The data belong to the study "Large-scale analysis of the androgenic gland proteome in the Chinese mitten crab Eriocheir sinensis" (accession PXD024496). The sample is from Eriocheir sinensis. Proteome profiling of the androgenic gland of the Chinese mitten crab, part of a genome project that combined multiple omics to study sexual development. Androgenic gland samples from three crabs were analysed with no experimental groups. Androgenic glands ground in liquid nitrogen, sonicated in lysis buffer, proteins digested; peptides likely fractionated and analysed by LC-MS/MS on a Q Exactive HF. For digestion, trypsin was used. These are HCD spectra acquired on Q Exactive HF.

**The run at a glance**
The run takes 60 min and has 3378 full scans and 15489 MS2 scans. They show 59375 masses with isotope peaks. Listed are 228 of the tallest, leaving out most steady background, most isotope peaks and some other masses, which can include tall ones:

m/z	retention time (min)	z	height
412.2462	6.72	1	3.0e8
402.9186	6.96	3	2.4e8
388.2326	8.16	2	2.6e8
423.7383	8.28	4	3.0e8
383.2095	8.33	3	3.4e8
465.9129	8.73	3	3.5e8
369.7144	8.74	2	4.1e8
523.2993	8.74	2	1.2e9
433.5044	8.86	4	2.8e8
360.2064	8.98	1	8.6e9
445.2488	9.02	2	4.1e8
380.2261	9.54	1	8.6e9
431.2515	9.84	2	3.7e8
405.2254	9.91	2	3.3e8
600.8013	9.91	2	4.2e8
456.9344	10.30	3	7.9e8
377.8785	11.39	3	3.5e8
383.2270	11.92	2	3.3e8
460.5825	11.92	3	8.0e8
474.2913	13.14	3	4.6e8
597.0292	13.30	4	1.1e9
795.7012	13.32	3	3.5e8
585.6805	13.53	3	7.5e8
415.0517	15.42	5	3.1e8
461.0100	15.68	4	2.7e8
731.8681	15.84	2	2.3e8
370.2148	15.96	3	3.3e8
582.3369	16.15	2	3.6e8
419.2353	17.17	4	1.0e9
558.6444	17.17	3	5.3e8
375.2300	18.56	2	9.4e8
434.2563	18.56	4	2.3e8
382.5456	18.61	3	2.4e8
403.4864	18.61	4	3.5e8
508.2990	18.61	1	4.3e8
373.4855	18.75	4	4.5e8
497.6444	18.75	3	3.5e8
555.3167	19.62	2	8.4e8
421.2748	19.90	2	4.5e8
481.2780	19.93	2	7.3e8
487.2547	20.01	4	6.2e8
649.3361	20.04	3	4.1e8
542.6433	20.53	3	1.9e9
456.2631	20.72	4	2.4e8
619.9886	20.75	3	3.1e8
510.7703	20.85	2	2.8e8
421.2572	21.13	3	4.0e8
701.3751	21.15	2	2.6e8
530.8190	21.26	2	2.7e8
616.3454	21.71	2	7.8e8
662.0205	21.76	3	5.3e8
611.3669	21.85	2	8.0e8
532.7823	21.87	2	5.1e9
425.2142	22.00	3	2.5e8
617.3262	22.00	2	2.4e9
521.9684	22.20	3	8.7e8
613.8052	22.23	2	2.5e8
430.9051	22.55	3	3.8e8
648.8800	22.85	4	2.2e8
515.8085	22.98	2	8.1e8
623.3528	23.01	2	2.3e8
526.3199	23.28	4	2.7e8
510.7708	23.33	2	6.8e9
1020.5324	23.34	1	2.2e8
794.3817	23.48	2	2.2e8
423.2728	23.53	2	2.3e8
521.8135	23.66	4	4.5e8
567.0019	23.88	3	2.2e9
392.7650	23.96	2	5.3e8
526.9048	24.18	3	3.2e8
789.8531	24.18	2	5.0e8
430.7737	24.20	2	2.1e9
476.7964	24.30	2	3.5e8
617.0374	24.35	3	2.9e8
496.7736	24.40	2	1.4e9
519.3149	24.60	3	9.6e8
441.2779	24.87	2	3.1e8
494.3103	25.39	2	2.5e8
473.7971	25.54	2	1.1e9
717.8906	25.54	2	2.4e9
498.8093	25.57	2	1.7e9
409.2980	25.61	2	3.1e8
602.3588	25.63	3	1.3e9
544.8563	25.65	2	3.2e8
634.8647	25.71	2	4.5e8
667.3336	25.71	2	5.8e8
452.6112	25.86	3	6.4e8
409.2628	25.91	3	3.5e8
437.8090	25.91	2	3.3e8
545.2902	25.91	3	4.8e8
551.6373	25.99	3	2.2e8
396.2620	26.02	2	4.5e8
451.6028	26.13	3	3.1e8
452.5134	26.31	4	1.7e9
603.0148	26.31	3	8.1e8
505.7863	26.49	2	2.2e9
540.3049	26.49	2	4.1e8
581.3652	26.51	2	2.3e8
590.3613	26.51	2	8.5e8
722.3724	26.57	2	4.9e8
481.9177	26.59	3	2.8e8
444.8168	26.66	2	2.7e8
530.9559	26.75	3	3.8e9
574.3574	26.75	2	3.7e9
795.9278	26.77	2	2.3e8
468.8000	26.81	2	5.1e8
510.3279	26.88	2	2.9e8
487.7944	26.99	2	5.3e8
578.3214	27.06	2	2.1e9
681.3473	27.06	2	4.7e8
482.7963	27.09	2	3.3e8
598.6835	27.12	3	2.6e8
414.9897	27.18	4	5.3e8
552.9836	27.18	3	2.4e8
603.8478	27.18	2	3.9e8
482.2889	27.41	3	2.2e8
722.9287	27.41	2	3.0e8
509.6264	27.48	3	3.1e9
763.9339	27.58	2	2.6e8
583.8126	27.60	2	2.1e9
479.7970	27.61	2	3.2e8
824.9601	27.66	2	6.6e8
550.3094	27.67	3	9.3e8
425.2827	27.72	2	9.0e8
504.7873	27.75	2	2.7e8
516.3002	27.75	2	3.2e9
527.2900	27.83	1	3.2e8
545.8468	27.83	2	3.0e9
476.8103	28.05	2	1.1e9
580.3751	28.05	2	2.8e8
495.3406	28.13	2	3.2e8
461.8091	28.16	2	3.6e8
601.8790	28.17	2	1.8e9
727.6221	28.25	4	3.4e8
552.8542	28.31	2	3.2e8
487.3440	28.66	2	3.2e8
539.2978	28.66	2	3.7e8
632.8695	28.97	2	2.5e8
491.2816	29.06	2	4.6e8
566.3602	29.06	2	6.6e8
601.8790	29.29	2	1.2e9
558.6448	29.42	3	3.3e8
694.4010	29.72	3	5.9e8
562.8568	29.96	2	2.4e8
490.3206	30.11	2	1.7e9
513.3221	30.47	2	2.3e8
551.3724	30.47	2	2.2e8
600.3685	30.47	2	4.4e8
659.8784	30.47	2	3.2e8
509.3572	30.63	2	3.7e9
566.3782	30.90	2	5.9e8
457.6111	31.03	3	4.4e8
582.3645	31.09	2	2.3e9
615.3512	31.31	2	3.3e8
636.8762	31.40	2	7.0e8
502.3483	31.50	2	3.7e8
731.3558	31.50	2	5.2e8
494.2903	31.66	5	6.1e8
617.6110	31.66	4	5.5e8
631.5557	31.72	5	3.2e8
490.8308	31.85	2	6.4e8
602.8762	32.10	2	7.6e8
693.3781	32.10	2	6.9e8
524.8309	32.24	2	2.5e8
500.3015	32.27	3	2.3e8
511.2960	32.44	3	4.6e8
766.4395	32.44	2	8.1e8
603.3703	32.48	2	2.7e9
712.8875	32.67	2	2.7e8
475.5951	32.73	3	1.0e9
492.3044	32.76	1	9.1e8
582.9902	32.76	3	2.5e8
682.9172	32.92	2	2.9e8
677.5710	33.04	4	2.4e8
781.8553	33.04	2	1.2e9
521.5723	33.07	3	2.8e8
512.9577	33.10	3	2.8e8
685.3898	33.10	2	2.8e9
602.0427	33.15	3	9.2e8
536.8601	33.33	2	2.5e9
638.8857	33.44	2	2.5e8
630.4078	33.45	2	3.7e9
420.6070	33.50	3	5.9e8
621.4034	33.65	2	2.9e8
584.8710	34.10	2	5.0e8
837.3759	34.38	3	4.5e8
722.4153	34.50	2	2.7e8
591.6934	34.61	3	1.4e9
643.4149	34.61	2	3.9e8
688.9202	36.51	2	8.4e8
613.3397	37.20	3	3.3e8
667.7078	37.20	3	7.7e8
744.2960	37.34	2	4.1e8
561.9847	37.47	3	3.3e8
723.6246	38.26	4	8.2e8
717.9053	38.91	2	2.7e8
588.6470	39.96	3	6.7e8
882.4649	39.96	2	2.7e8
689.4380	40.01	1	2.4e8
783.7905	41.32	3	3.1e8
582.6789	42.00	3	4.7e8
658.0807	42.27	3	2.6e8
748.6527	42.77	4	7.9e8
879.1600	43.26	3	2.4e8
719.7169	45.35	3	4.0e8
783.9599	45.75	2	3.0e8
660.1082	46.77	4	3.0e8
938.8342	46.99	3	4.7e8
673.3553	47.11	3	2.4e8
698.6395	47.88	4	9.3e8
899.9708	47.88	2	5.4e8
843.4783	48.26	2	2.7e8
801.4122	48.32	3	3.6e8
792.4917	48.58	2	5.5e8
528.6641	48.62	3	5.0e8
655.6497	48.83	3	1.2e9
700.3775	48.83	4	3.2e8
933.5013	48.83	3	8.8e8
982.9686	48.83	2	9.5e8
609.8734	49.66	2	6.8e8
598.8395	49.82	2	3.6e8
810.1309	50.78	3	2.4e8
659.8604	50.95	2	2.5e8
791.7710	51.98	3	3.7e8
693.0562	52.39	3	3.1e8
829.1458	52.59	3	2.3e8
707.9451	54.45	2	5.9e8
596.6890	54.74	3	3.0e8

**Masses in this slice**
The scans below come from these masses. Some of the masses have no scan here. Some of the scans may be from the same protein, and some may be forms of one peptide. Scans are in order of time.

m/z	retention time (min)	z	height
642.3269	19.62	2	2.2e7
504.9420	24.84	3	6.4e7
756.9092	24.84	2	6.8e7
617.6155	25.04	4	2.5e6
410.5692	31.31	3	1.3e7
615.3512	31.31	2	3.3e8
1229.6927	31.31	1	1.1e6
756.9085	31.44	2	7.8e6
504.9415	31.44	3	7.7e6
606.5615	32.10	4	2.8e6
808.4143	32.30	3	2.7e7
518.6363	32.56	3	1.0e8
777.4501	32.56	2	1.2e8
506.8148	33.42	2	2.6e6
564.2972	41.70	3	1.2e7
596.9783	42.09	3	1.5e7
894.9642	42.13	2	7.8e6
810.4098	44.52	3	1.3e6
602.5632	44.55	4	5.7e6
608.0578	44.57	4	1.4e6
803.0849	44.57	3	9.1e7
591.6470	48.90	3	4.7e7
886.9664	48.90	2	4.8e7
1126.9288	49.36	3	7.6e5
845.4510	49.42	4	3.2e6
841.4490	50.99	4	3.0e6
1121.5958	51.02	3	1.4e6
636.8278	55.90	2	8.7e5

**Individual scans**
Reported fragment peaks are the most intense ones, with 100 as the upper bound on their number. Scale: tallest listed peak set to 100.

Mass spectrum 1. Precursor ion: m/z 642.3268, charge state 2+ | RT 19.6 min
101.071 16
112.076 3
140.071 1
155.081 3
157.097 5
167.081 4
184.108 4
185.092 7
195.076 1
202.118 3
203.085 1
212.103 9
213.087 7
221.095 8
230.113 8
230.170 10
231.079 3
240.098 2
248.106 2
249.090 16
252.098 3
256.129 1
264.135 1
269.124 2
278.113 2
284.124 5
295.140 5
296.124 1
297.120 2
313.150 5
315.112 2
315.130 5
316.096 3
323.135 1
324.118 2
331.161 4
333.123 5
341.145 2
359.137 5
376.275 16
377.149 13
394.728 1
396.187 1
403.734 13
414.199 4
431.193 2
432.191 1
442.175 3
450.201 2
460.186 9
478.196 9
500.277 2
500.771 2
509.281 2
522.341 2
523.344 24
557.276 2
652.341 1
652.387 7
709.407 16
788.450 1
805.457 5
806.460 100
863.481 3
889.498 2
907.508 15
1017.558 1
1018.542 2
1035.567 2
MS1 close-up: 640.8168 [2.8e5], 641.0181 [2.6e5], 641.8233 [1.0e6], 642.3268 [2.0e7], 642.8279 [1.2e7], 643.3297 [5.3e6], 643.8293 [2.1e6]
Interpreted peaks:
mz,ion
376.275,y1
523.344,y2
652.387,y3
709.407,y4
806.460,y5
403.734,y5(2+)
907.508,y6
1035.567,y7
249.090,b2
377.149,b3
478.196,b4
788.450,y5-18
394.728,y5-18(2+)
889.498,y6-18
1017.558,y7-18
1018.542,y7-17
509.281,y7-18(2+)
185.092,b2-64
231.079,b2-18
313.150,b3-64
359.137,b3-18
414.199,b4-64
460.186,b4-18
221.095,a2
450.201,a4
155.081,internal-PG
202.118,internal-TQ-28
212.103,internal-TQ-18
230.113,internal-TQ
256.129,internal-TPG
284.124,internal-PGE
331.161,internal-TQT
431.193,internal-PGEF
101.071,immonium Q
230.170,intact tag
Proposed peptides: {"M[Oxidation]TQTPGEFK[TMT6plex]": "99%"}

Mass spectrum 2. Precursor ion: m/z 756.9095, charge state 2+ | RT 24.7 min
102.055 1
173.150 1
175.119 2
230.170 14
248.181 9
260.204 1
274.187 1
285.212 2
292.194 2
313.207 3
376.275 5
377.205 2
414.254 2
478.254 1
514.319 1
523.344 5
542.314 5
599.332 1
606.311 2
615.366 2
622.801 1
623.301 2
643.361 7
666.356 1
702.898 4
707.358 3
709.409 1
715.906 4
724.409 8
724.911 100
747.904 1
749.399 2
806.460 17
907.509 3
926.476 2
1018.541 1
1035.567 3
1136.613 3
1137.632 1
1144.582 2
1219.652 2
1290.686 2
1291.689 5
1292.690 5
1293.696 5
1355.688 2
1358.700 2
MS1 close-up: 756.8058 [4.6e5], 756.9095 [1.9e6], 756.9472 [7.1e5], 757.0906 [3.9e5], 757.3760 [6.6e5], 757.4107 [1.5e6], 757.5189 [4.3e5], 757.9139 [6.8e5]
Compared with scan 1, this peptide measures about 229.17 Da heavier. Recurring here: scan 1's y1, y2, y4, y5, y6 and y7. Shifted by that mass: scan 1's b2 to 478.254, b3 to 606.311, b4 to 707.358.
Interpreted peaks:
mz,ion
376.275,y1
523.344,y2
709.409,y4
806.460,y5
907.509,y6
1035.567,y7
1136.613,y8
377.205,b1
478.254,b2
606.311,b3
707.358,b4
1018.541,y7-17
414.254,b2-64
542.314,b3-64
643.361,b4-64
926.476,b7-64
724.911,precursor-64(2+)
747.904,precursor-18(2+)
102.055,immonium E
230.170,intact tag
Proposed peptides: {"[TMT6plex]-M[Oxidation]TQTPGEFK[TMT6plex]": "99%"}

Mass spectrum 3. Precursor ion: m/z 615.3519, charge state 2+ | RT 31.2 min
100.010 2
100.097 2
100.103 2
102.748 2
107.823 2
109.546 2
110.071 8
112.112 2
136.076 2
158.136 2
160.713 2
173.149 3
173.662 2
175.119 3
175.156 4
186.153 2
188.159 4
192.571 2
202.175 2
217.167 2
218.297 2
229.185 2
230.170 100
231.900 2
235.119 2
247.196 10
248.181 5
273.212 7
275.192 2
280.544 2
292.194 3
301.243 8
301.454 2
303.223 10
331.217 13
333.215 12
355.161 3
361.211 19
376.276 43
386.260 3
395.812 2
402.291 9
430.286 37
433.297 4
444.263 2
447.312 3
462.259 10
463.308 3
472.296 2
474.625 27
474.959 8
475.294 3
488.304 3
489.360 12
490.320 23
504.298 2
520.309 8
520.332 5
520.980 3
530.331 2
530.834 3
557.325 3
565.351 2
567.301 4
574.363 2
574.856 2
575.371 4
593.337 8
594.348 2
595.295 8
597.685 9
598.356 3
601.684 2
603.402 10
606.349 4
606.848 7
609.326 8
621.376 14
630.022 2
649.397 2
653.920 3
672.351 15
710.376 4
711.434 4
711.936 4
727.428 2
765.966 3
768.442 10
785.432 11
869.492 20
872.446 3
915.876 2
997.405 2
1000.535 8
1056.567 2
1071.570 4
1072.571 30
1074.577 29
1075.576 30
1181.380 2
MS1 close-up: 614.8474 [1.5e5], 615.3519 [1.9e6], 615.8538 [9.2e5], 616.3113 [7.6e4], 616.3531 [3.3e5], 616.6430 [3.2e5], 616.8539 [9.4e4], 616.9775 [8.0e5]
Interpreted peaks:
mz,ion
376.276,y1
463.308,y2
520.332,y3
621.376,y4
768.442,y5
869.492,y6
361.211,b1
462.259,b2
609.326,b3
710.376,b4
333.215,a1
606.349,precursor-18(2+)
230.170,intact tag
Proposed peptides: {"[TMT6plex]-MTFTGSK[TMT6plex]": "99%"}

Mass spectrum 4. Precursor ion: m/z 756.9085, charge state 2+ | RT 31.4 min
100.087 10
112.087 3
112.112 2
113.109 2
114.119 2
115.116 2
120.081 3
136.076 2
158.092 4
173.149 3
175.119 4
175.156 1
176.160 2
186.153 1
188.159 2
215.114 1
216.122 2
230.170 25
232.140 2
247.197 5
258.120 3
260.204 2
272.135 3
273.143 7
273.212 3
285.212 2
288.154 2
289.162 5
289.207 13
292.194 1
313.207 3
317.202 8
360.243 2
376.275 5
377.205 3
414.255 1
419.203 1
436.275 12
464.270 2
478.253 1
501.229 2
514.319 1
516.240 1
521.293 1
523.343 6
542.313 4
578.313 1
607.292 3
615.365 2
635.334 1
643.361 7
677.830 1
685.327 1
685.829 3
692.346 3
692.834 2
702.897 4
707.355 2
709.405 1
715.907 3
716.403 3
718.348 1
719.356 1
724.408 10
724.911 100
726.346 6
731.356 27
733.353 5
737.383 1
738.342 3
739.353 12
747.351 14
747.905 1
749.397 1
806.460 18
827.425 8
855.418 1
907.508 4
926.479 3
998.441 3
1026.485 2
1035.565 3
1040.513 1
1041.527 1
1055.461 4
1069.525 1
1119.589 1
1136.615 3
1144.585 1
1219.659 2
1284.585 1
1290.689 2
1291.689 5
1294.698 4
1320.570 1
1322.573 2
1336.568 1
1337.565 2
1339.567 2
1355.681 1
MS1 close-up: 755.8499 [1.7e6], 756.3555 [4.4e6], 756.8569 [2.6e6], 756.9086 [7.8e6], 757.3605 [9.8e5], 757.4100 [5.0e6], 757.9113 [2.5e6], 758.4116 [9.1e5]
The same precursor as scan 2, but 7 min later. The peaks in common include scan 2's b4, y1, y2, y4, y5, y6, y7 and y8.
Interpreted peaks:
mz,ion
376.275,y1
523.343,y2
709.405,y4
806.460,y5
907.508,y6
1035.565,y7
1136.615,y8
377.205,b1
478.253,b2
707.355,b4
1119.589,y8-17
414.255,b2-64
542.313,b3-64
643.361,b4-64
926.479,b7-64
578.313,a3
724.911,precursor-64(2+)
747.905,precursor-18(2+)
120.081,immonium F
230.170,intact tag
Proposed peptides: {"[TMT6plex]-M[Oxidation]TQTPGEFK[TMT6plex]": "90%"}

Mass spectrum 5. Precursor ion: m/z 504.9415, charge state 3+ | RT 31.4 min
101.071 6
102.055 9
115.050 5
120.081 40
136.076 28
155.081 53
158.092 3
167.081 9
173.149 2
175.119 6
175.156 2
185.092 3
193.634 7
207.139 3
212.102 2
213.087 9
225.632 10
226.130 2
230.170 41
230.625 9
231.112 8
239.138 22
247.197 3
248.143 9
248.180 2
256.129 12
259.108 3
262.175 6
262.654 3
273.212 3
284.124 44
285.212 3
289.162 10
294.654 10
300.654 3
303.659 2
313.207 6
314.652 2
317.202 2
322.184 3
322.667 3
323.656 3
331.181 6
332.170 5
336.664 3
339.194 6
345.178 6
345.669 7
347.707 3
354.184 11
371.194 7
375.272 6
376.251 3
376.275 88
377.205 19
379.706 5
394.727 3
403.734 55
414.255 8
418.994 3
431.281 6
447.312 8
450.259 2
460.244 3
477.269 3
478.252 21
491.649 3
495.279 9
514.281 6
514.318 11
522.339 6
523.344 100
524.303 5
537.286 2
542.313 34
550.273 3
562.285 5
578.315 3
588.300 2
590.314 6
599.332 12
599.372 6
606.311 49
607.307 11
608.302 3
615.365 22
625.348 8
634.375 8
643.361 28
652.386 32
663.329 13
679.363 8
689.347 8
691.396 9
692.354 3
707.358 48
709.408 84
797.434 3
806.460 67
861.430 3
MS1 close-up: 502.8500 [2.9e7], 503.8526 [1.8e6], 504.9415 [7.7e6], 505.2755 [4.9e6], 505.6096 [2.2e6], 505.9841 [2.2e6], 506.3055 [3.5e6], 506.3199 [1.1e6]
Same neutral mass as scan 4, at another charge and at about the same time. Recurring here: that scan's b1, b2, b4, y1, y2, y4 and y5.
Interpreted peaks:
mz,ion
376.275,y1
523.344,y2
262.175,y2(2+)
652.386,y3
709.408,y4
806.460,y5
403.734,y5(2+)
377.205,b1
478.252,b2
606.311,b3
707.358,b4
861.430,b6
634.375,y3-18
691.396,y4-18
394.727,y5-18(2+)
414.255,b2-64
460.244,b2-18
542.313,b3-64
588.300,b3-18
643.361,b4-64
689.347,b4-18
797.434,b6-64
450.259,a2
578.315,a3
679.363,a4
155.081,internal-PG
256.129,internal-TPG
284.124,internal-PGE
101.071,immonium Q
102.055,immonium E
120.081,immonium F
230.170,intact tag
Proposed peptides: {"[TMT6plex]-M[Oxidation]TQTPGEFK[TMT6plex]": "99%"}

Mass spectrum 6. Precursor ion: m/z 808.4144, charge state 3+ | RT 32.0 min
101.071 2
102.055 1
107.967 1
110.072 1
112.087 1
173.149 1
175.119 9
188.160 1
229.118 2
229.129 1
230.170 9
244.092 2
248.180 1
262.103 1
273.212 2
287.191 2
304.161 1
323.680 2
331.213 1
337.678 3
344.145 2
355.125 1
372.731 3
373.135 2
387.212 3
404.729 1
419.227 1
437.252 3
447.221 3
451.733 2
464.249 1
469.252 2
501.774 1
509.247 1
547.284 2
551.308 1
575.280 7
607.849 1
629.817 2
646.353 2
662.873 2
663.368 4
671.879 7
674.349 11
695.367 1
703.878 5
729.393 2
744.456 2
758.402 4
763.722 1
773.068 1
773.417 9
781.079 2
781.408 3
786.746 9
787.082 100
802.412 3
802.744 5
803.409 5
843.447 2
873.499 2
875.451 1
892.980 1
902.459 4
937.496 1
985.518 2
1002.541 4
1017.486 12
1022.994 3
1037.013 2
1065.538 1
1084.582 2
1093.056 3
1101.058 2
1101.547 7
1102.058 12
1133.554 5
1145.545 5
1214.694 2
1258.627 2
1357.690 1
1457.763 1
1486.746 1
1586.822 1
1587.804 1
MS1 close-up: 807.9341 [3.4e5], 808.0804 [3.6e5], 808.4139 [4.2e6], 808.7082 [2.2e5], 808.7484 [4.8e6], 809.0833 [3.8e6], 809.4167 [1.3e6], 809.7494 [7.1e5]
Interpreted peaks:
mz,ion
175.119,y1
304.161,y2
331.213,y3(2+)
404.729,y4(2+)
937.496,y5
469.252,y5(2+)
703.878,y9(2+)
875.451,y12(2+)
287.191,b1
447.221,b2
575.280,b3
674.349,b4
773.417,b5
902.459,b6
1017.486,b7
1145.545,b8
1258.627,b9
1357.690,b10
1486.746,b11
744.456,y4-64
372.731,y4-64(2+)
873.499,y5-64
437.252,y5-64(2+)
1002.541,y6-64
1214.694,y8-64
671.879,y9-64(2+)
695.367,y9-17(2+)
1586.822,y11-64
843.447,y12-64(2+)
419.227,a2
547.284,a3
646.353,a4
787.082,precursor-64(3+)
802.412,precursor-18(3+)
802.744,precursor-17(3+)
344.145,internal-VED
355.125,internal-EDQ-18
373.135,internal-EDQ
101.071,immonium Q
102.055,immonium E
112.087,immonium R-17
230.170,intact tag
Proposed peptides: {"[TMT6plex]-GC[Carbamidomethyl]QVVEDQLVEEM[Oxidation]K[TMT6plex]ER": "99%"}

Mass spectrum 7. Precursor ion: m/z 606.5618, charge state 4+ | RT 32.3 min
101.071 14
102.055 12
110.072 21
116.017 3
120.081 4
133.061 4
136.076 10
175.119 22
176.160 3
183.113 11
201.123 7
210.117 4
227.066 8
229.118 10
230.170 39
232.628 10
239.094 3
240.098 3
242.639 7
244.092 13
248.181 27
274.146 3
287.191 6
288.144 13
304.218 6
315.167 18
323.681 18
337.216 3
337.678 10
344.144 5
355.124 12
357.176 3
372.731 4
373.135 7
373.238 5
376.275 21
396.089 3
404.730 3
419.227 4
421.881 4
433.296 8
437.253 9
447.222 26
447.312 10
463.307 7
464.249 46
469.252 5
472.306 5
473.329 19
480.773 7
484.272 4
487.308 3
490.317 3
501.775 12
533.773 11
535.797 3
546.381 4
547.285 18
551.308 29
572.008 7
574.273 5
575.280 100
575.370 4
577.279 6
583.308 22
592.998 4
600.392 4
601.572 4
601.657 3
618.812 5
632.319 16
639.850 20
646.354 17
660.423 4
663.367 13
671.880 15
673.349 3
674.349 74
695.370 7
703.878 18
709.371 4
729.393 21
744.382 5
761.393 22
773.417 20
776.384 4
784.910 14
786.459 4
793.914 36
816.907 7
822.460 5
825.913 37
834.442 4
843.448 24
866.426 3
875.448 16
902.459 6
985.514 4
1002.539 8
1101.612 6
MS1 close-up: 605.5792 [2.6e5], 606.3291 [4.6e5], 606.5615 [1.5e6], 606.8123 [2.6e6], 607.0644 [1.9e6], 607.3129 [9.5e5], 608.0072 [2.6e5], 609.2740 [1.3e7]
Same neutral mass as scan 6, at another charge and at about the same time. The peaks in common include that scan's b4, b5, b6, y1, y4(2+), y5(2+), y9(2+) and y12(2+).
Interpreted peaks:
mz,ion
175.119,y1
404.730,y4(2+)
469.252,y5(2+)
533.773,y6(2+)
583.308,y7(2+)
639.850,y8(2+)
703.878,y9(2+)
761.393,y10(2+)
825.913,y11(2+)
875.448,y12(2+)
287.191,b1
447.222,b2
575.280,b3
674.349,b4
773.417,b5
902.459,b6
372.731,y4-64(2+)
437.253,y5-64(2+)
1002.539,y6-64
501.775,y6-64(2+)
1101.612,y7-64
551.308,y7-64(2+)
671.880,y9-64(2+)
695.370,y9-17(2+)
729.393,y10-64(2+)
793.914,y11-64(2+)
816.907,y11-18(2+)
843.448,y12-64(2+)
419.227,a2
547.285,a3
646.354,a4
344.144,internal-VED
355.124,internal-EDQ-18
357.176,internal-DQL
373.135,internal-EDQ
101.071,immonium Q
102.055,immonium E
230.170,intact tag
Proposed peptides: {"[TMT6plex]-GC[Carbamidomethyl]QVVEDQLVEEM[Oxidation]K[TMT6plex]ER": "99%"}

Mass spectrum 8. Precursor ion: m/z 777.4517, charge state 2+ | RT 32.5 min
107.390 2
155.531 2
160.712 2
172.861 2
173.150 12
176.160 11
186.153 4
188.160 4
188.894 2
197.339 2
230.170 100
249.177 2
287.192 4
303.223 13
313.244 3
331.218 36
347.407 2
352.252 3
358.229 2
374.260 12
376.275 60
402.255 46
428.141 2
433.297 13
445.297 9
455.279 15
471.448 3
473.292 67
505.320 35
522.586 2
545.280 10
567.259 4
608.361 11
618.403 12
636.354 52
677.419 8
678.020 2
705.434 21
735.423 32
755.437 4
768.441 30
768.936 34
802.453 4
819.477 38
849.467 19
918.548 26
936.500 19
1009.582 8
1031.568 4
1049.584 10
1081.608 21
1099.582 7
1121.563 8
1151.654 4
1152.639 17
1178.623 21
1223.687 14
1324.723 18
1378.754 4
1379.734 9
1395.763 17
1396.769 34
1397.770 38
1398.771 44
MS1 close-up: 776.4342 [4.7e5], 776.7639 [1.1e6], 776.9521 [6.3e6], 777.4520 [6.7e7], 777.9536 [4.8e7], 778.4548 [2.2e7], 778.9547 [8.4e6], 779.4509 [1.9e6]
Interpreted peaks:
mz,ion
376.275,y1
505.320,y2
618.403,y3
705.434,y4
819.477,y5
918.548,y6
1081.608,y7
1152.639,y8
1223.687,y9
331.218,b1
402.255,b2
473.292,b3
636.354,b4
735.423,b5
849.467,b6
936.500,b7
1049.584,b8
1178.623,b9
802.453,y5-17
455.279,b3-18
1031.568,b8-18
303.223,a1
374.260,a2
445.297,a3
608.361,a4
768.441,precursor-18(2+)
768.936,precursor-17(2+)
230.170,intact tag
Proposed peptides: {"[TMT6plex]-TAAYVNSIEK[TMT6plex]": "99%"}

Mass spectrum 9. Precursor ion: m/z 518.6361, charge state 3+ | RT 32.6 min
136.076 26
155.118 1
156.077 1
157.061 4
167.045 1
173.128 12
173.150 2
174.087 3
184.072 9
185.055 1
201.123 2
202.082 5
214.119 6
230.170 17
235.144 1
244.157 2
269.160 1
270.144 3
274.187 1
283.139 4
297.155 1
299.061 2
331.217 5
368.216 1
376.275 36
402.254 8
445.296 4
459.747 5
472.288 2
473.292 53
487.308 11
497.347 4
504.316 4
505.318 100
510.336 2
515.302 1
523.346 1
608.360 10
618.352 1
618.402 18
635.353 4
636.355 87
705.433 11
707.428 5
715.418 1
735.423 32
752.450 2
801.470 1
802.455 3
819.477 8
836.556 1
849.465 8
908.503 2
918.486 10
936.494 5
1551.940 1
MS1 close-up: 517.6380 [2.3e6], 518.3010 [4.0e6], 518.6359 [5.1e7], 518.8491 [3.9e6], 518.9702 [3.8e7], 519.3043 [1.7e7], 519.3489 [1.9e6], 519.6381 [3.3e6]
The same neutral mass as scan 8, in a different charge state and at about the same time. Shared peaks include scan 8's b5, b6, b7, y1, y2, y3, y4 and y5.
Interpreted peaks:
mz,ion
376.275,y1
505.318,y2
618.402,y3
705.433,y4
819.477,y5
331.217,b1
402.254,b2
473.292,b3
636.355,b4
735.423,b5
849.465,b6
936.494,b7
487.308,y2-18
244.157,y2-18(2+)
801.470,y5-18
802.455,y5-17
918.486,b7-18
445.296,a3
608.360,a4
707.428,a5
908.503,a7
173.128,internal-SI-28
174.087,internal-NS-28
184.072,internal-NS-18
201.123,internal-SI
202.082,internal-NS
214.119,internal-VN
136.076,immonium Y
230.170,intact tag
Proposed peptides: {"[TMT6plex]-TAAYVNSIEK[TMT6plex]": "99%"}

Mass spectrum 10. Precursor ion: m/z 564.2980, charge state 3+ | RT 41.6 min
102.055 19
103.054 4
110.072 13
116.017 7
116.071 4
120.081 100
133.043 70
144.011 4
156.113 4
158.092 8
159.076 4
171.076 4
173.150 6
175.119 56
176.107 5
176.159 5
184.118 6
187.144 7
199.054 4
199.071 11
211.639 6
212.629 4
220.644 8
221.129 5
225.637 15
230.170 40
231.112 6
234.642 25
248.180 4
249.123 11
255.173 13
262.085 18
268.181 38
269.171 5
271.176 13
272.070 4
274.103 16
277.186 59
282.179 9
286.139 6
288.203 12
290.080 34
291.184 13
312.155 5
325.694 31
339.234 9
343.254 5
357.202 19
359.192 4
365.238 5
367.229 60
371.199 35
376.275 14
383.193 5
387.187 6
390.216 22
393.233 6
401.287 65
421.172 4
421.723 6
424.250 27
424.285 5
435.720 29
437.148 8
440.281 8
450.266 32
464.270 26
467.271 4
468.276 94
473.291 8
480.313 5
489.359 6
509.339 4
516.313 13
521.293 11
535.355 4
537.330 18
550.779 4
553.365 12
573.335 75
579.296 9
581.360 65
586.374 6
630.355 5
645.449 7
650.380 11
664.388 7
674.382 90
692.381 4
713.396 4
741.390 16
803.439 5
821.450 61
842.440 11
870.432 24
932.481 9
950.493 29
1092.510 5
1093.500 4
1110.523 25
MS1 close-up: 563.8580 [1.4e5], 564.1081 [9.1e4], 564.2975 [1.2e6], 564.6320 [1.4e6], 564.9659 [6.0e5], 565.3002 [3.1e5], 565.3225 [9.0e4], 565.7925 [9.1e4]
Interpreted peaks:
mz,ion
175.119,y1
288.203,y2
401.287,y3
516.313,y4
573.335,y5
674.382,y6
821.450,y7
950.493,y8
1110.523,y9
367.229,b1
184.118,b1(2+)
468.276,b2
234.642,b2(2+)
581.360,b3
291.184,b3(2+)
741.390,b4
371.199,b4(2+)
870.432,b5
435.720,b5(2+)
158.092,y1-17
271.176,y2-17
803.439,y7-18
932.481,y8-18
1092.510,y9-18
1093.500,y9-17
450.266,b2-18
225.637,b2-18(2+)
282.179,b3-18(2+)
339.234,a1
440.281,a2
553.365,a3
713.396,a4
842.440,a5
159.076,internal-TG
221.129,internal-FT-28
231.112,internal-FT-18
249.123,internal-FT
262.085,internal-C[Carbamidomethyl]E-28
272.070,internal-C[Carbamidomethyl]E-18
274.103,internal-TGD
286.139,internal-GDI
290.080,internal-C[Carbamidomethyl]E
387.187,internal-TGDI
421.172,internal-FTGD
437.148,internal-C[Carbamidomethyl]EF
102.055,immonium E
110.072,immonium H
120.081,immonium F
133.043,immonium C(cam)
230.170,intact tag
Proposed peptides: {"[TMT6plex]-HTIC[Carbamidomethyl]EFTGDILR": "99%"}

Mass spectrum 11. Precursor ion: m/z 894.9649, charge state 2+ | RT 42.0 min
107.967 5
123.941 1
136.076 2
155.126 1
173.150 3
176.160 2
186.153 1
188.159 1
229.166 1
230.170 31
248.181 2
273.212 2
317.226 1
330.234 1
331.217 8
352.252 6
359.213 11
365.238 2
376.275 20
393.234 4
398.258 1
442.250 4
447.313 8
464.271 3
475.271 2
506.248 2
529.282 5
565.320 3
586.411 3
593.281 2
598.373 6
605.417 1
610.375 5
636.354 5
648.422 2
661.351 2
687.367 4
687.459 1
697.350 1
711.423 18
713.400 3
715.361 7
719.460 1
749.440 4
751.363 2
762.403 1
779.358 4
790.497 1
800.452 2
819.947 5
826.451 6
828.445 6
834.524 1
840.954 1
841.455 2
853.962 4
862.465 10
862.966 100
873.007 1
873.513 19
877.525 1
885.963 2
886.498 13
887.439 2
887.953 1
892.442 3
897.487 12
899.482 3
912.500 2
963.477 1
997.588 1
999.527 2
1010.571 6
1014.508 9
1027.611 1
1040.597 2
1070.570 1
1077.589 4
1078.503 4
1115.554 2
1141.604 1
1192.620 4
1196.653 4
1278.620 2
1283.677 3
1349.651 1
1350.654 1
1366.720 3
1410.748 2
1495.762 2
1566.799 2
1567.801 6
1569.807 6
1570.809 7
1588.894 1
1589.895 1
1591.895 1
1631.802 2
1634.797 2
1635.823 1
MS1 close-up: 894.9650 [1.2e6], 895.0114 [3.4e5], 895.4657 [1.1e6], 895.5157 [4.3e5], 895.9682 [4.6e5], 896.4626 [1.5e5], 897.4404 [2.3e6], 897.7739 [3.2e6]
Interpreted peaks:
mz,ion
376.275,y1
447.313,y2
610.375,y3
711.423,y4
826.451,y5
897.487,y6
1010.571,y7
1196.653,y8
1283.677,y9
359.213,b1
506.248,b2
593.281,b3
779.358,b4
892.442,b5
963.477,b6
1078.503,b7
1366.720,y10-64
442.250,b2-64
529.282,b3-64
715.361,b4-64
828.445,b5-64
899.482,b6-64
1014.508,b7-64
1115.554,b8-64
1278.620,b9-64
1349.651,b10-64
331.217,a1
751.363,a4
862.966,precursor-64(2+)
885.963,precursor-18(2+)
136.076,immonium Y
230.170,intact tag
1350.654,b10-64 isotope
Proposed peptides: {"[TMT6plex]-EM[Oxidation]SWIADTYAK[TMT6plex]": "99%"}

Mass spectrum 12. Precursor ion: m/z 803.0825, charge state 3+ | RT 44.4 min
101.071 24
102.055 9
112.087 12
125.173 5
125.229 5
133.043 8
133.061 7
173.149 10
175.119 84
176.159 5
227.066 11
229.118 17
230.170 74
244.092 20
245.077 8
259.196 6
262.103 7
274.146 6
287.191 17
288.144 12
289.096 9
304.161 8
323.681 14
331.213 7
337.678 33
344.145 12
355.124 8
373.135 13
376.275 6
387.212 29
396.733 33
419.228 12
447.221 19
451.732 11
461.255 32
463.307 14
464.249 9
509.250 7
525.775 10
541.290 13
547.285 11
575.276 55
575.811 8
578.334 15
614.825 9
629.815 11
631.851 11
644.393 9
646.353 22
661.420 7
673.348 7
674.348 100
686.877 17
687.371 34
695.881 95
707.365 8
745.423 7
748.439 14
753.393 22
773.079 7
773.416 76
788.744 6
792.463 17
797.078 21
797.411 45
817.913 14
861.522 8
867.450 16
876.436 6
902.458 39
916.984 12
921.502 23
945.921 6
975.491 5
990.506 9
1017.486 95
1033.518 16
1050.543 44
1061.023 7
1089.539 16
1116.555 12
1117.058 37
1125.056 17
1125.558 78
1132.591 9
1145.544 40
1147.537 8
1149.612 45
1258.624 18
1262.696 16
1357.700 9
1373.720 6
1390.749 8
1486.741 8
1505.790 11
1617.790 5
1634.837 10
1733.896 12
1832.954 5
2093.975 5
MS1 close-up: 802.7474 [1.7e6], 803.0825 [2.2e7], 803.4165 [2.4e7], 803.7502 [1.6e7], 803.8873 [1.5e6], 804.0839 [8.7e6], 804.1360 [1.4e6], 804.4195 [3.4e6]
Against scan 7, the neutral mass is about 15.99 Da lighter. Shared peaks include that scan's b1, b2, b3, b4, b5, b6 and y1. Shifted by that mass, divided by the ion's charge: that scan's y4(2+) to 396.733, y5(2+) to 461.255, y6(2+) to 525.775, y8(2+) to 631.851, y9(2+) to 695.881.
Interpreted peaks:
mz,ion
175.119,y1
304.161,y2
661.420,y3
331.213,y3(2+)
792.463,y4
396.733,y4(2+)
921.502,y5
461.255,y5(2+)
1050.543,y6
525.775,y6(2+)
1149.612,y7
1262.696,y8
631.851,y8(2+)
1390.749,y9
695.881,y9(2+)
1505.790,y10
753.393,y10(2+)
1634.837,y11
817.913,y11(2+)
1733.896,y12
867.450,y12(2+)
1832.954,y13
916.984,y13(2+)
1061.023,y15(2+)
287.191,b1
447.221,b2
575.276,b3
674.348,b4
773.416,b5
902.458,b6
1017.486,b7
1145.544,b8
1258.624,b9
1357.700,b10
1486.741,b11
1117.058,b15(2+)
644.393,y3-17
1033.518,y6-17
1132.591,y7-17
1373.720,y9-17
686.877,y9-18(2+)
687.371,y9-17(2+)
1617.790,y11-17
259.196,a1
419.228,a2
547.285,a3
646.353,a4
745.423,a5
797.078,precursor-18(3+)
797.411,precursor-17(3+)
227.066,internal-ED-18
229.118,internal-VE
244.092,internal-DQ
245.077,internal-ED
289.096,internal-C[Carbamidomethyl]Q
344.145,internal-VED
355.124,internal-EDQ-18
373.135,internal-EDQ
101.071,immonium Q
102.055,immonium E
112.087,immonium R-17
133.043,immonium C(cam)
230.170,intact tag
Proposed peptides: {"[TMT6plex]-GC[Carbamidomethyl]QVVEDQLVEEMK[TMT6plex]ER": "99%"}

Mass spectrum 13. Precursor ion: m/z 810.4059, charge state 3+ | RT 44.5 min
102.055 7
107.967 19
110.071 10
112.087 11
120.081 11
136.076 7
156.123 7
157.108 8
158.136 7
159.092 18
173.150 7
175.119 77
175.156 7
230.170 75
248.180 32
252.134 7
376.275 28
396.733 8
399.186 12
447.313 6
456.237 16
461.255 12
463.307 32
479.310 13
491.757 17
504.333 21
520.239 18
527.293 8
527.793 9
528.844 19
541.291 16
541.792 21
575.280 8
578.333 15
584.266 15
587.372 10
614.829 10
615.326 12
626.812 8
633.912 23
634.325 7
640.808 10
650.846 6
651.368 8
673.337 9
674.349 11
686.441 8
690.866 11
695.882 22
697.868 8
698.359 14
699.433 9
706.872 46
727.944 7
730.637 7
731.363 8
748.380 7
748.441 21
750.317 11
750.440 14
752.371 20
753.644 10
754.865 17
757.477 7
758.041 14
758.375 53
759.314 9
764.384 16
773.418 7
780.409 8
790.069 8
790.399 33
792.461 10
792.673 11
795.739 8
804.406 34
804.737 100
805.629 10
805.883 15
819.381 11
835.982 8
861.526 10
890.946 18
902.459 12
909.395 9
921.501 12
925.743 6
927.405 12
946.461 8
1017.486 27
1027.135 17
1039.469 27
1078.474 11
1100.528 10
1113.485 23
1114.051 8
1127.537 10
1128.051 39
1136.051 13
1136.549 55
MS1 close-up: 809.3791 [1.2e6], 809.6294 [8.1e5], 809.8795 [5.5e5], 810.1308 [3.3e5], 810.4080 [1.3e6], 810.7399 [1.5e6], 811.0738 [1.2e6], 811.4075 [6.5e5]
Compared with scan 12, this peptide measures about 21.97 Da heavier. Shared peaks include that scan's b5, b6, y1, y4, y4(2+), y5, y5(2+) and y9(2+). Shifted by that mass, divided by the ion's charge: that scan's b7 to 1039.469, b15(2+) to 1128.051, y10(2+) to 764.384.
Interpreted peaks:
mz,ion
175.119,y1
792.461,y4
396.733,y4(2+)
921.501,y5
461.255,y5(2+)
695.882,y9(2+)
764.384,y10(2+)
575.280,b3
674.349,b4
773.418,b5
902.459,b6
1039.469,b7
1128.051,b15(2+)
157.108,y1-18
804.406,precursor-18(3+)
804.737,precursor-17(3+)
102.055,immonium E
112.087,immonium R-17
230.170,intact tag
Proposed peptides: {"[TMT6plex]-GC[Carbamidomethyl]QVVEDQLVEEMK[TMT6plex]ER with a sodium ion in place of a proton (+21.982 Da) (unlocalised)": "90%"}

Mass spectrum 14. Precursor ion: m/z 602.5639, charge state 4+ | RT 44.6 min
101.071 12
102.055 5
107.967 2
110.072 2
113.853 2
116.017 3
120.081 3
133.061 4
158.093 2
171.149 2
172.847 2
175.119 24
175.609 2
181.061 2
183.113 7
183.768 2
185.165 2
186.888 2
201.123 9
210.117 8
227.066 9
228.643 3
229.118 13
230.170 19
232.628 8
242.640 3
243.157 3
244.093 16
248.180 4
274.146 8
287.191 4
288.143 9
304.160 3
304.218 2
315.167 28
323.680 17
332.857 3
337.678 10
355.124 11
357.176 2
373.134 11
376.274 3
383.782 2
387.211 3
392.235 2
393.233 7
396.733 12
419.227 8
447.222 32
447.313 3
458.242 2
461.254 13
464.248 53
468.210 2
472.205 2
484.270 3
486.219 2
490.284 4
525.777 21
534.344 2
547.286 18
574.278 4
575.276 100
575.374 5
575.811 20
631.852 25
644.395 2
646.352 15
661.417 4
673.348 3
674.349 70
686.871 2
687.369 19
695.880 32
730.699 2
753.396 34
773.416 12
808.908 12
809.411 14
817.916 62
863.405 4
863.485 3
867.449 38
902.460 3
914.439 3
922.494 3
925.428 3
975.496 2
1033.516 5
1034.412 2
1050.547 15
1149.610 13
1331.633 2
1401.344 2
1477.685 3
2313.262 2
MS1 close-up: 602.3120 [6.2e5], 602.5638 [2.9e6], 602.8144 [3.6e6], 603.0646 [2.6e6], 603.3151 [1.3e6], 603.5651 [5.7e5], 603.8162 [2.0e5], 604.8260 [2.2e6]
Same neutral mass as scan 12, at another charge and at about the same time. The peaks in common include that scan's y6, y6(2+), y7, y8(2+), y9(2+), y10(2+), y11(2+) and y12(2+).
Interpreted peaks:
mz,ion
175.119,y1
304.160,y2
661.417,y3
396.733,y4(2+)
461.254,y5(2+)
1050.547,y6
525.777,y6(2+)
1149.610,y7
631.852,y8(2+)
695.880,y9(2+)
753.396,y10(2+)
817.916,y11(2+)
867.449,y12(2+)
287.191,b1
447.222,b2
575.276,b3
674.349,b4
773.416,b5
902.460,b6
158.093,y1-17
644.395,y3-17
1033.516,y6-17
686.871,y9-18(2+)
687.369,y9-17(2+)
808.908,y11-18(2+)
419.227,a2
547.286,a3
646.352,a4
201.123,internal-VE-28
229.118,internal-VE
244.093,internal-DQ
355.124,internal-EDQ-18
357.176,internal-DQL
373.134,internal-EDQ
472.205,internal-VEDQ
486.219,internal-EDQL
101.071,immonium Q
102.055,immonium E
230.170,intact tag
809.411,y11-18(2+) isotope
Proposed peptides: {"[TMT6plex]-GC[Carbamidomethyl]QVVEDQLVEEMK[TMT6plex]ER": "99%"}

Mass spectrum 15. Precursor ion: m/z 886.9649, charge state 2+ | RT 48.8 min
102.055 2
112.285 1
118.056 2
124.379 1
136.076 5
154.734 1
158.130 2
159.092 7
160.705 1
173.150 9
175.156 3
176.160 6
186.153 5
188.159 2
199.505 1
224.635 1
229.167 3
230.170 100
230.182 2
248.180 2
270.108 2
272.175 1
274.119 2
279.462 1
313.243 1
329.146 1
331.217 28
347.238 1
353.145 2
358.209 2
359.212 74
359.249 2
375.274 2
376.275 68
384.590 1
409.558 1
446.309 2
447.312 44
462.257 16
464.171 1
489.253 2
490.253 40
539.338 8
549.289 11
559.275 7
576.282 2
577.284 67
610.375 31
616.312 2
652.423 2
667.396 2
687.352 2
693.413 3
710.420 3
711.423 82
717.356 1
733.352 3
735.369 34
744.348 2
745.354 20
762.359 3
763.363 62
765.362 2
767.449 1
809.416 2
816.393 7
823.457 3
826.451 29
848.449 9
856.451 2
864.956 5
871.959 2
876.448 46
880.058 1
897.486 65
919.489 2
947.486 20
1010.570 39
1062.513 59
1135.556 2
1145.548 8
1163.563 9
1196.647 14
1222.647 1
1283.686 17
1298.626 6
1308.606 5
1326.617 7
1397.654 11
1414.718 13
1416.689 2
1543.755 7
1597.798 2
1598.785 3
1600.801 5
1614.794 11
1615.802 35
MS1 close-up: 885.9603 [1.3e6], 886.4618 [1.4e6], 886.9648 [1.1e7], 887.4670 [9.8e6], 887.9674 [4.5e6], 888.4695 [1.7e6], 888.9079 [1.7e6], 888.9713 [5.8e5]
Relative to scan 11, the neutral mass is about 16.00 Da lighter. The peaks in common include that scan's y2, y3, y4, y5, y6, y7, y8 and y9. Moved by the same mass: that scan's b2 to 490.253, b3 to 577.284, b4 to 763.363, b5 to 876.448, b6 to 947.486.
Interpreted peaks:
mz,ion
376.275,y1
447.312,y2
610.375,y3
711.423,y4
826.451,y5
897.486,y6
1010.570,y7
1196.647,y8
1283.686,y9
1414.718,y10
359.212,b1
490.253,b2
577.284,b3
763.363,b4
876.448,b5
947.486,b6
1062.513,b7
1163.563,b8
1326.617,b9
1397.654,b10
359.249,y1-17
693.413,y4-18
809.416,y5-17
559.275,b3-18
745.354,b4-18
1145.548,b8-18
1308.606,b9-18
331.217,a1
462.257,a2
549.289,a3
735.369,a4
848.449,a5
919.489,a6
1298.626,a9
274.119,internal-SW
102.055,immonium E
136.076,immonium Y
159.092,immonium W
230.170,intact tag
Proposed peptides: {"[TMT6plex]-EMSWIADTYAK[TMT6plex]": "99%"}

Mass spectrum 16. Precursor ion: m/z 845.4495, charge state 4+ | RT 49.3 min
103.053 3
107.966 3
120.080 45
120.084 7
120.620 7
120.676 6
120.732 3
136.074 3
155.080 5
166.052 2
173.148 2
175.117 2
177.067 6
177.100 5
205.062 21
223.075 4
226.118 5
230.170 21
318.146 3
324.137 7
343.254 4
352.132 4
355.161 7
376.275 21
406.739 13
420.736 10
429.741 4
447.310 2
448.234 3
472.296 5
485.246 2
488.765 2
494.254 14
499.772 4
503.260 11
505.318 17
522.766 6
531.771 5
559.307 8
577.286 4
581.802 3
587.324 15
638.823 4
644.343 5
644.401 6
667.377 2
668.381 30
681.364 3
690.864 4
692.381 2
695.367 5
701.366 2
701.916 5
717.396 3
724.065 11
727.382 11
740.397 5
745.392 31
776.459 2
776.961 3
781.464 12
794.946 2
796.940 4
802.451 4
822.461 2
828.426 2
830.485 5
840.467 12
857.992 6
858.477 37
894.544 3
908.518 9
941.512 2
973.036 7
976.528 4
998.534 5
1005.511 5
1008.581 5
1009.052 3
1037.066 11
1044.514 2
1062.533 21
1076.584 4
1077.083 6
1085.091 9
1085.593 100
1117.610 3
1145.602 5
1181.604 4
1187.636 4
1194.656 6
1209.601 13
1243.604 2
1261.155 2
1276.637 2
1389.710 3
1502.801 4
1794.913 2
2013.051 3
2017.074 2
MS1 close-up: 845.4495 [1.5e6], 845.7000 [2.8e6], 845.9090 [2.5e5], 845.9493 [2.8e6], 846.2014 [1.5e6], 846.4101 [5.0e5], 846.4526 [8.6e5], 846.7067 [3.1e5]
Interpreted peaks:
mz,ion
376.275,y1
505.318,y2
668.381,y3
781.464,y4
894.544,y5
1194.656,y8
776.459,y9(2+)
857.992,y10(2+)
908.518,y11(2+)
973.036,y12(2+)
1037.066,y14(2+)
1085.593,y15(2+)
724.065,y15(3+)
1187.636,y17(2+)
1261.155,y18(2+)
343.254,b1
472.296,b2
587.324,b3
644.343,b4
745.392,b5
858.477,b6
1005.511,b7
1062.533,b8
1209.601,b9
1076.584,y15-18(2+)
1077.083,y15-17(2+)
727.382,b5-18
840.467,b6-18
941.512,b7-64
998.534,b8-64
1044.514,b8-18
1145.602,b9-64
717.396,a5
830.485,a6
1181.604,a9
155.080,internal-PG
177.067,internal-M[Oxidation]G-28
205.062,internal-M[Oxidation]G
226.118,internal-PGA
318.146,internal-IM[Oxidation]G
352.132,internal-M[Oxidation]GF
355.161,internal-PGAE
120.080,immonium F
136.074,immonium Y
230.170,intact tag
776.961,y9(2+) isotope
Proposed peptides: {"[TMT6plex]-IEN[Deamidated]GTIM[Oxidation]GFPGAETYK[TMT6plex]GENLLYEK[TMT6plex]": "99%"}

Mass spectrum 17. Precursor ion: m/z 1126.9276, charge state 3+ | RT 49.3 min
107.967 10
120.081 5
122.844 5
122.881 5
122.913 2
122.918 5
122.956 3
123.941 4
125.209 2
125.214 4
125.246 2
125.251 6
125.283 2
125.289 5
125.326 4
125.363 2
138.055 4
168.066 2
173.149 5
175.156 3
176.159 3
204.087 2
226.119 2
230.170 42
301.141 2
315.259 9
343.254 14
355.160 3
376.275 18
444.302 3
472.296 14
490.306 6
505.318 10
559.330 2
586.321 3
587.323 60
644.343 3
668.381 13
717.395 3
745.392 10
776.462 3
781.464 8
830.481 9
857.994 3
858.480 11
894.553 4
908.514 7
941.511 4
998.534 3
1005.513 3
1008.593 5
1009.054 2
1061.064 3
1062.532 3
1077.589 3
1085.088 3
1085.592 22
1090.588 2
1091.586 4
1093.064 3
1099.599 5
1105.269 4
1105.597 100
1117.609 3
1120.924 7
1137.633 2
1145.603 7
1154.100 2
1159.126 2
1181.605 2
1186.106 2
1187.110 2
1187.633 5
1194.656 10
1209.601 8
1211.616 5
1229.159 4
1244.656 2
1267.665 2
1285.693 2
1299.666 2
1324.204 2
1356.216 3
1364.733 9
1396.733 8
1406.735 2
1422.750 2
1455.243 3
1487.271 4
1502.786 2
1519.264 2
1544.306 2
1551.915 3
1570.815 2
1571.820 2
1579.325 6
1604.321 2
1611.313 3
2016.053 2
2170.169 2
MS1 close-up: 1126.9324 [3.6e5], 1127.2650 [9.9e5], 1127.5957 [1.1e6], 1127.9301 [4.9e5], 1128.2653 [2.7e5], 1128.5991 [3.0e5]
Same neutral mass as scan 16, in a different charge state and at about the same time. Recurring here: that scan's y4, y5, y8, y9(2+), y10(2+), y11(2+), y15(2+) and y17(2+).
Interpreted peaks:
mz,ion
376.275,y1
505.318,y2
668.381,y3
781.464,y4
894.553,y5
1008.593,y6
1137.633,y7
1194.656,y8
1551.915,y9
776.462,y9(2+)
857.994,y10(2+)
908.514,y11(2+)
2170.169,y15
1085.592,y15(2+)
1159.126,y16(2+)
1187.633,y17(2+)
1396.733,y21(2+)
343.254,b1
472.296,b2
587.323,b3
644.343,b4
745.392,b5
858.480,b6
1005.513,b7
1062.532,b8
1209.601,b9
1093.064,b16(2+)
1186.106,b18(2+)
1299.666,b20(2+)
1364.733,y21-64(2+)
941.511,b7-64
998.534,b8-64
1145.603,b9-64
315.259,a1
444.302,a2
559.330,a3
717.395,a5
830.481,a6
1181.605,a9
1105.597,precursor-64(3+)
1120.924,precursor-18(3+)
226.119,internal-PGA
355.160,internal-PGAE
120.081,immonium F
230.170,intact tag
Proposed peptides: {"[TMT6plex]-IEN[Deamidated]GTIM[Oxidation]GFPGAETYK[TMT6plex]GENLLYEK[TMT6plex]": "99%"}

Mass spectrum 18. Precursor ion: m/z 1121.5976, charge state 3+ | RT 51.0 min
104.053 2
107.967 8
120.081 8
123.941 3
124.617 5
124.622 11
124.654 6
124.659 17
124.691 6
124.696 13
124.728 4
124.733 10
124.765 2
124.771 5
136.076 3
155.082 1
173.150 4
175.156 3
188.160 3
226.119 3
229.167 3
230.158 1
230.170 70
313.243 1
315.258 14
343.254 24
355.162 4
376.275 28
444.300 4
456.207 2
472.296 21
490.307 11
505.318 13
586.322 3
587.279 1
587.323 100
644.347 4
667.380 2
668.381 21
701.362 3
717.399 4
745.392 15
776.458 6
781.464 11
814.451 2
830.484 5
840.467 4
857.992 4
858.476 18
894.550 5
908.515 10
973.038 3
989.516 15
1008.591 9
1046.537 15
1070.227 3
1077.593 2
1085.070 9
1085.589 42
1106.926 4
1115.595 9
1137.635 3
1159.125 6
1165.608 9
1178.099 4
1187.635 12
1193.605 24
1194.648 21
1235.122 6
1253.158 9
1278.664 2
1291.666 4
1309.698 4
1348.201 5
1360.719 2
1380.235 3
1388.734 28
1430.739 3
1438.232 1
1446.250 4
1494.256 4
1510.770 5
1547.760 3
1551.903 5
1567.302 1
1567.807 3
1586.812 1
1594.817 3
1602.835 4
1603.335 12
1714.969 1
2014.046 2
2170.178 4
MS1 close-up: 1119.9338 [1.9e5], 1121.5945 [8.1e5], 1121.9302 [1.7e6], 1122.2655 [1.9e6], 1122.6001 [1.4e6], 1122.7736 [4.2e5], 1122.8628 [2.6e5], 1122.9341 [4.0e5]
Relative to scan 17, this peptide measures about 15.99 Da lighter. Shared peaks include scan 17's y9, y9(2+), y10(2+), y11(2+), y15, y15(2+), y16(2+) and y17(2+). Moved by the same mass, divided by the ion's charge: scan 17's b7 to 989.516, b8 to 1046.537, b9 to 1193.605, b16(2+) to 1085.070, b18(2+) to 1178.099.
Interpreted peaks:
mz,ion
376.275,y1
505.318,y2
668.381,y3
781.464,y4
894.550,y5
1008.591,y6
1137.635,y7
1194.648,y8
1551.903,y9
776.458,y9(2+)
1714.969,y10
857.992,y10(2+)
908.515,y11(2+)
973.038,y12(2+)
2170.178,y15
1085.589,y15(2+)
1159.125,y16(2+)
1187.635,y17(2+)
1253.158,y18(2+)
1309.698,y19(2+)
1388.734,y21(2+)
1446.250,y22(2+)
1510.770,y23(2+)
343.254,b1
472.296,b2
587.323,b3
644.347,b4
745.392,b5
858.476,b6
989.516,b7
1046.537,b8
1193.605,b9
1547.760,b13
1085.070,b16(2+)
1178.099,b18(2+)
1235.122,b19(2+)
1291.666,b20(2+)
1348.201,b21(2+)
1494.256,b23(2+)
840.467,b6-18
315.258,a1
444.300,a2
717.399,a5
830.484,a6
1165.608,a9
1115.595,precursor-18(3+)
155.082,internal-PG
226.119,internal-PGA
355.162,internal-PGAE
456.207,internal-PGAET
104.053,immonium M
120.081,immonium F
136.076,immonium Y
230.170,intact tag
Proposed peptides: {"[TMT6plex]-IEN[Deamidated]GTIMGFPGAETYK[TMT6plex]GENLLYEK[TMT6plex]": "99%"}

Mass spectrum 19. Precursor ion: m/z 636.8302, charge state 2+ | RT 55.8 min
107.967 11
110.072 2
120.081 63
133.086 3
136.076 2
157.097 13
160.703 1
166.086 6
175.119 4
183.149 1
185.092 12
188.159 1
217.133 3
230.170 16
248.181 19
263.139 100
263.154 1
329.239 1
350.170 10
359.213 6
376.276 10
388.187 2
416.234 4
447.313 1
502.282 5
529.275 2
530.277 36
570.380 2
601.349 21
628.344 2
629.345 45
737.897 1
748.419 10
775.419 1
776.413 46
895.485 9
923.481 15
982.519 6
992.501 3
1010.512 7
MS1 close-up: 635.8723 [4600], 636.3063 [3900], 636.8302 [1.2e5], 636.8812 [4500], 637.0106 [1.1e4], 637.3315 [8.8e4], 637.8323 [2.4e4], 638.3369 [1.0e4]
Interpreted peaks:
mz,ion
166.086,y1
263.139,y2
350.170,y3
359.213,b1
416.234,b2
530.277,b3
629.345,b4
776.413,b5
923.481,b6
1010.512,b7
992.501,b7-18
502.282,a3
601.349,a4
748.419,a5
895.485,a6
982.519,a7
157.097,internal-SP-28
185.092,internal-SP
120.081,immonium F
230.170,intact tag
Proposed peptides: {"[TMT6plex]-EGNVFFSPF": "90%"}

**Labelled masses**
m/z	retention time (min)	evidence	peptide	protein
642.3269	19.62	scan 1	M[Oxidation]TQTPGEFK[TMT6plex]	Hemocyanin subunit 1 (A0A8K1X2Y2)
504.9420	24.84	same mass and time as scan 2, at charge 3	[TMT6plex]-M[Oxidation]TQTPGEFK[TMT6plex]	Hemocyanin subunit 1 (A0A8K1X2Y2)
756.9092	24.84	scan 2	[TMT6plex]-M[Oxidation]TQTPGEFK[TMT6plex]	Hemocyanin subunit 1 (A0A8K1X2Y2)
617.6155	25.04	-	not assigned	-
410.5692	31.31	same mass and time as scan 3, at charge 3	[TMT6plex]-MTFTGSK[TMT6plex]	Hemocyanin subunit 1 (A0A8K1X2Y2)
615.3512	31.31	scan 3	[TMT6plex]-MTFTGSK[TMT6plex]	Hemocyanin subunit 1 (A0A8K1X2Y2)
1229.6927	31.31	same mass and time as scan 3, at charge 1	[TMT6plex]-MTFTGSK[TMT6plex]	Hemocyanin subunit 1 (A0A8K1X2Y2)
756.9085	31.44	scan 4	[TMT6plex]-M[Oxidation]TQTPGEFK[TMT6plex]	Hemocyanin subunit 1 (A0A8K1X2Y2)
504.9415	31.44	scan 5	[TMT6plex]-M[Oxidation]TQTPGEFK[TMT6plex]	Hemocyanin subunit 1 (A0A8K1X2Y2)
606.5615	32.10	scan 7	[TMT6plex]-GC[Carbamidomethyl]QVVEDQLVEEM[Oxidation]K[TMT6plex]ER	glutamate dehydrogenase [NAD(P)(+)] (G3M5H4)
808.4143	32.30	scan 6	[TMT6plex]-GC[Carbamidomethyl]QVVEDQLVEEM[Oxidation]K[TMT6plex]ER	glutamate dehydrogenase [NAD(P)(+)] (G3M5H4)
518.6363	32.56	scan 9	[TMT6plex]-TAAYVNSIEK[TMT6plex]	glutamate dehydrogenase [NAD(P)(+)] (G3M5H4)
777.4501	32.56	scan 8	[TMT6plex]-TAAYVNSIEK[TMT6plex]	glutamate dehydrogenase [NAD(P)(+)] (G3M5H4)
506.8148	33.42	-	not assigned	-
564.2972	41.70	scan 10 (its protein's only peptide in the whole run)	[TMT6plex]-HTIC[Carbamidomethyl]EFTGDILR	VATB (rests on one peptide)
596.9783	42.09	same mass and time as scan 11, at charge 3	[TMT6plex]-EM[Oxidation]SWIADTYAK[TMT6plex]	glutamate dehydrogenase [NAD(P)(+)] (G3M5H4)
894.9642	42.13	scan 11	[TMT6plex]-EM[Oxidation]SWIADTYAK[TMT6plex]	glutamate dehydrogenase [NAD(P)(+)] (G3M5H4)
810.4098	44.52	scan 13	[TMT6plex]-GC[Carbamidomethyl]QVVEDQLVEEMK[TMT6plex]ER with a sodium ion in place of a proton (+21.982 Da); the site is not settled	glutamate dehydrogenase [NAD(P)(+)] (G3M5H4)
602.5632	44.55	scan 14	[TMT6plex]-GC[Carbamidomethyl]QVVEDQLVEEMK[TMT6plex]ER	glutamate dehydrogenase [NAD(P)(+)] (G3M5H4)
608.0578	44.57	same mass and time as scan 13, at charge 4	[TMT6plex]-GC[Carbamidomethyl]QVVEDQLVEEMK[TMT6plex]ER with a sodium ion in place of a proton (+21.982 Da); the site is not settled	glutamate dehydrogenase [NAD(P)(+)] (G3M5H4)
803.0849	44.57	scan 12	[TMT6plex]-GC[Carbamidomethyl]QVVEDQLVEEMK[TMT6plex]ER	glutamate dehydrogenase [NAD(P)(+)] (G3M5H4)
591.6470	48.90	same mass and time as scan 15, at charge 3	[TMT6plex]-EMSWIADTYAK[TMT6plex]	glutamate dehydrogenase [NAD(P)(+)] (G3M5H4)
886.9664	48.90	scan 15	[TMT6plex]-EMSWIADTYAK[TMT6plex]	glutamate dehydrogenase [NAD(P)(+)] (G3M5H4)
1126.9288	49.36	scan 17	[TMT6plex]-IEN[Deamidated]GTIM[Oxidation]GFPGAETYK[TMT6plex]GENLLYEK[TMT6plex]	glutamate dehydrogenase [NAD(P)(+)] (G3M5H4)
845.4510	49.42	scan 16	[TMT6plex]-IEN[Deamidated]GTIM[Oxidation]GFPGAETYK[TMT6plex]GENLLYEK[TMT6plex]	glutamate dehydrogenase [NAD(P)(+)] (G3M5H4)
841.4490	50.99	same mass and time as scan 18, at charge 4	[TMT6plex]-IEN[Deamidated]GTIMGFPGAETYK[TMT6plex]GENLLYEK[TMT6plex]	glutamate dehydrogenase [NAD(P)(+)] (G3M5H4)
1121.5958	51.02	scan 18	[TMT6plex]-IEN[Deamidated]GTIMGFPGAETYK[TMT6plex]GENLLYEK[TMT6plex]	glutamate dehydrogenase [NAD(P)(+)] (G3M5H4)
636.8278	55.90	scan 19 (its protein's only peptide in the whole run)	[TMT6plex]-EGNVFFSPF	Serpin (J9PCS4) (rests on one peptide)

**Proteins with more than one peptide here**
- Scans 1, 2, 3, 4 and 5: 2 peptides of Hemocyanin subunit 1 (A0A8K1X2Y2, Eriocheir sinensis). These scans cover residues 160-175 of its 649 residues.
- Scans 6, 7, 8, 9, 11, 12, 13, 14, 15, 16, 17 and 18: 4 peptides of glutamate dehydrogenase [NAD(P)(+)] (G3M5H4, Eriocheir sinensis). These scans cover residues 82-97, 237-247, 358-381 and 542-551 of its 564 residues.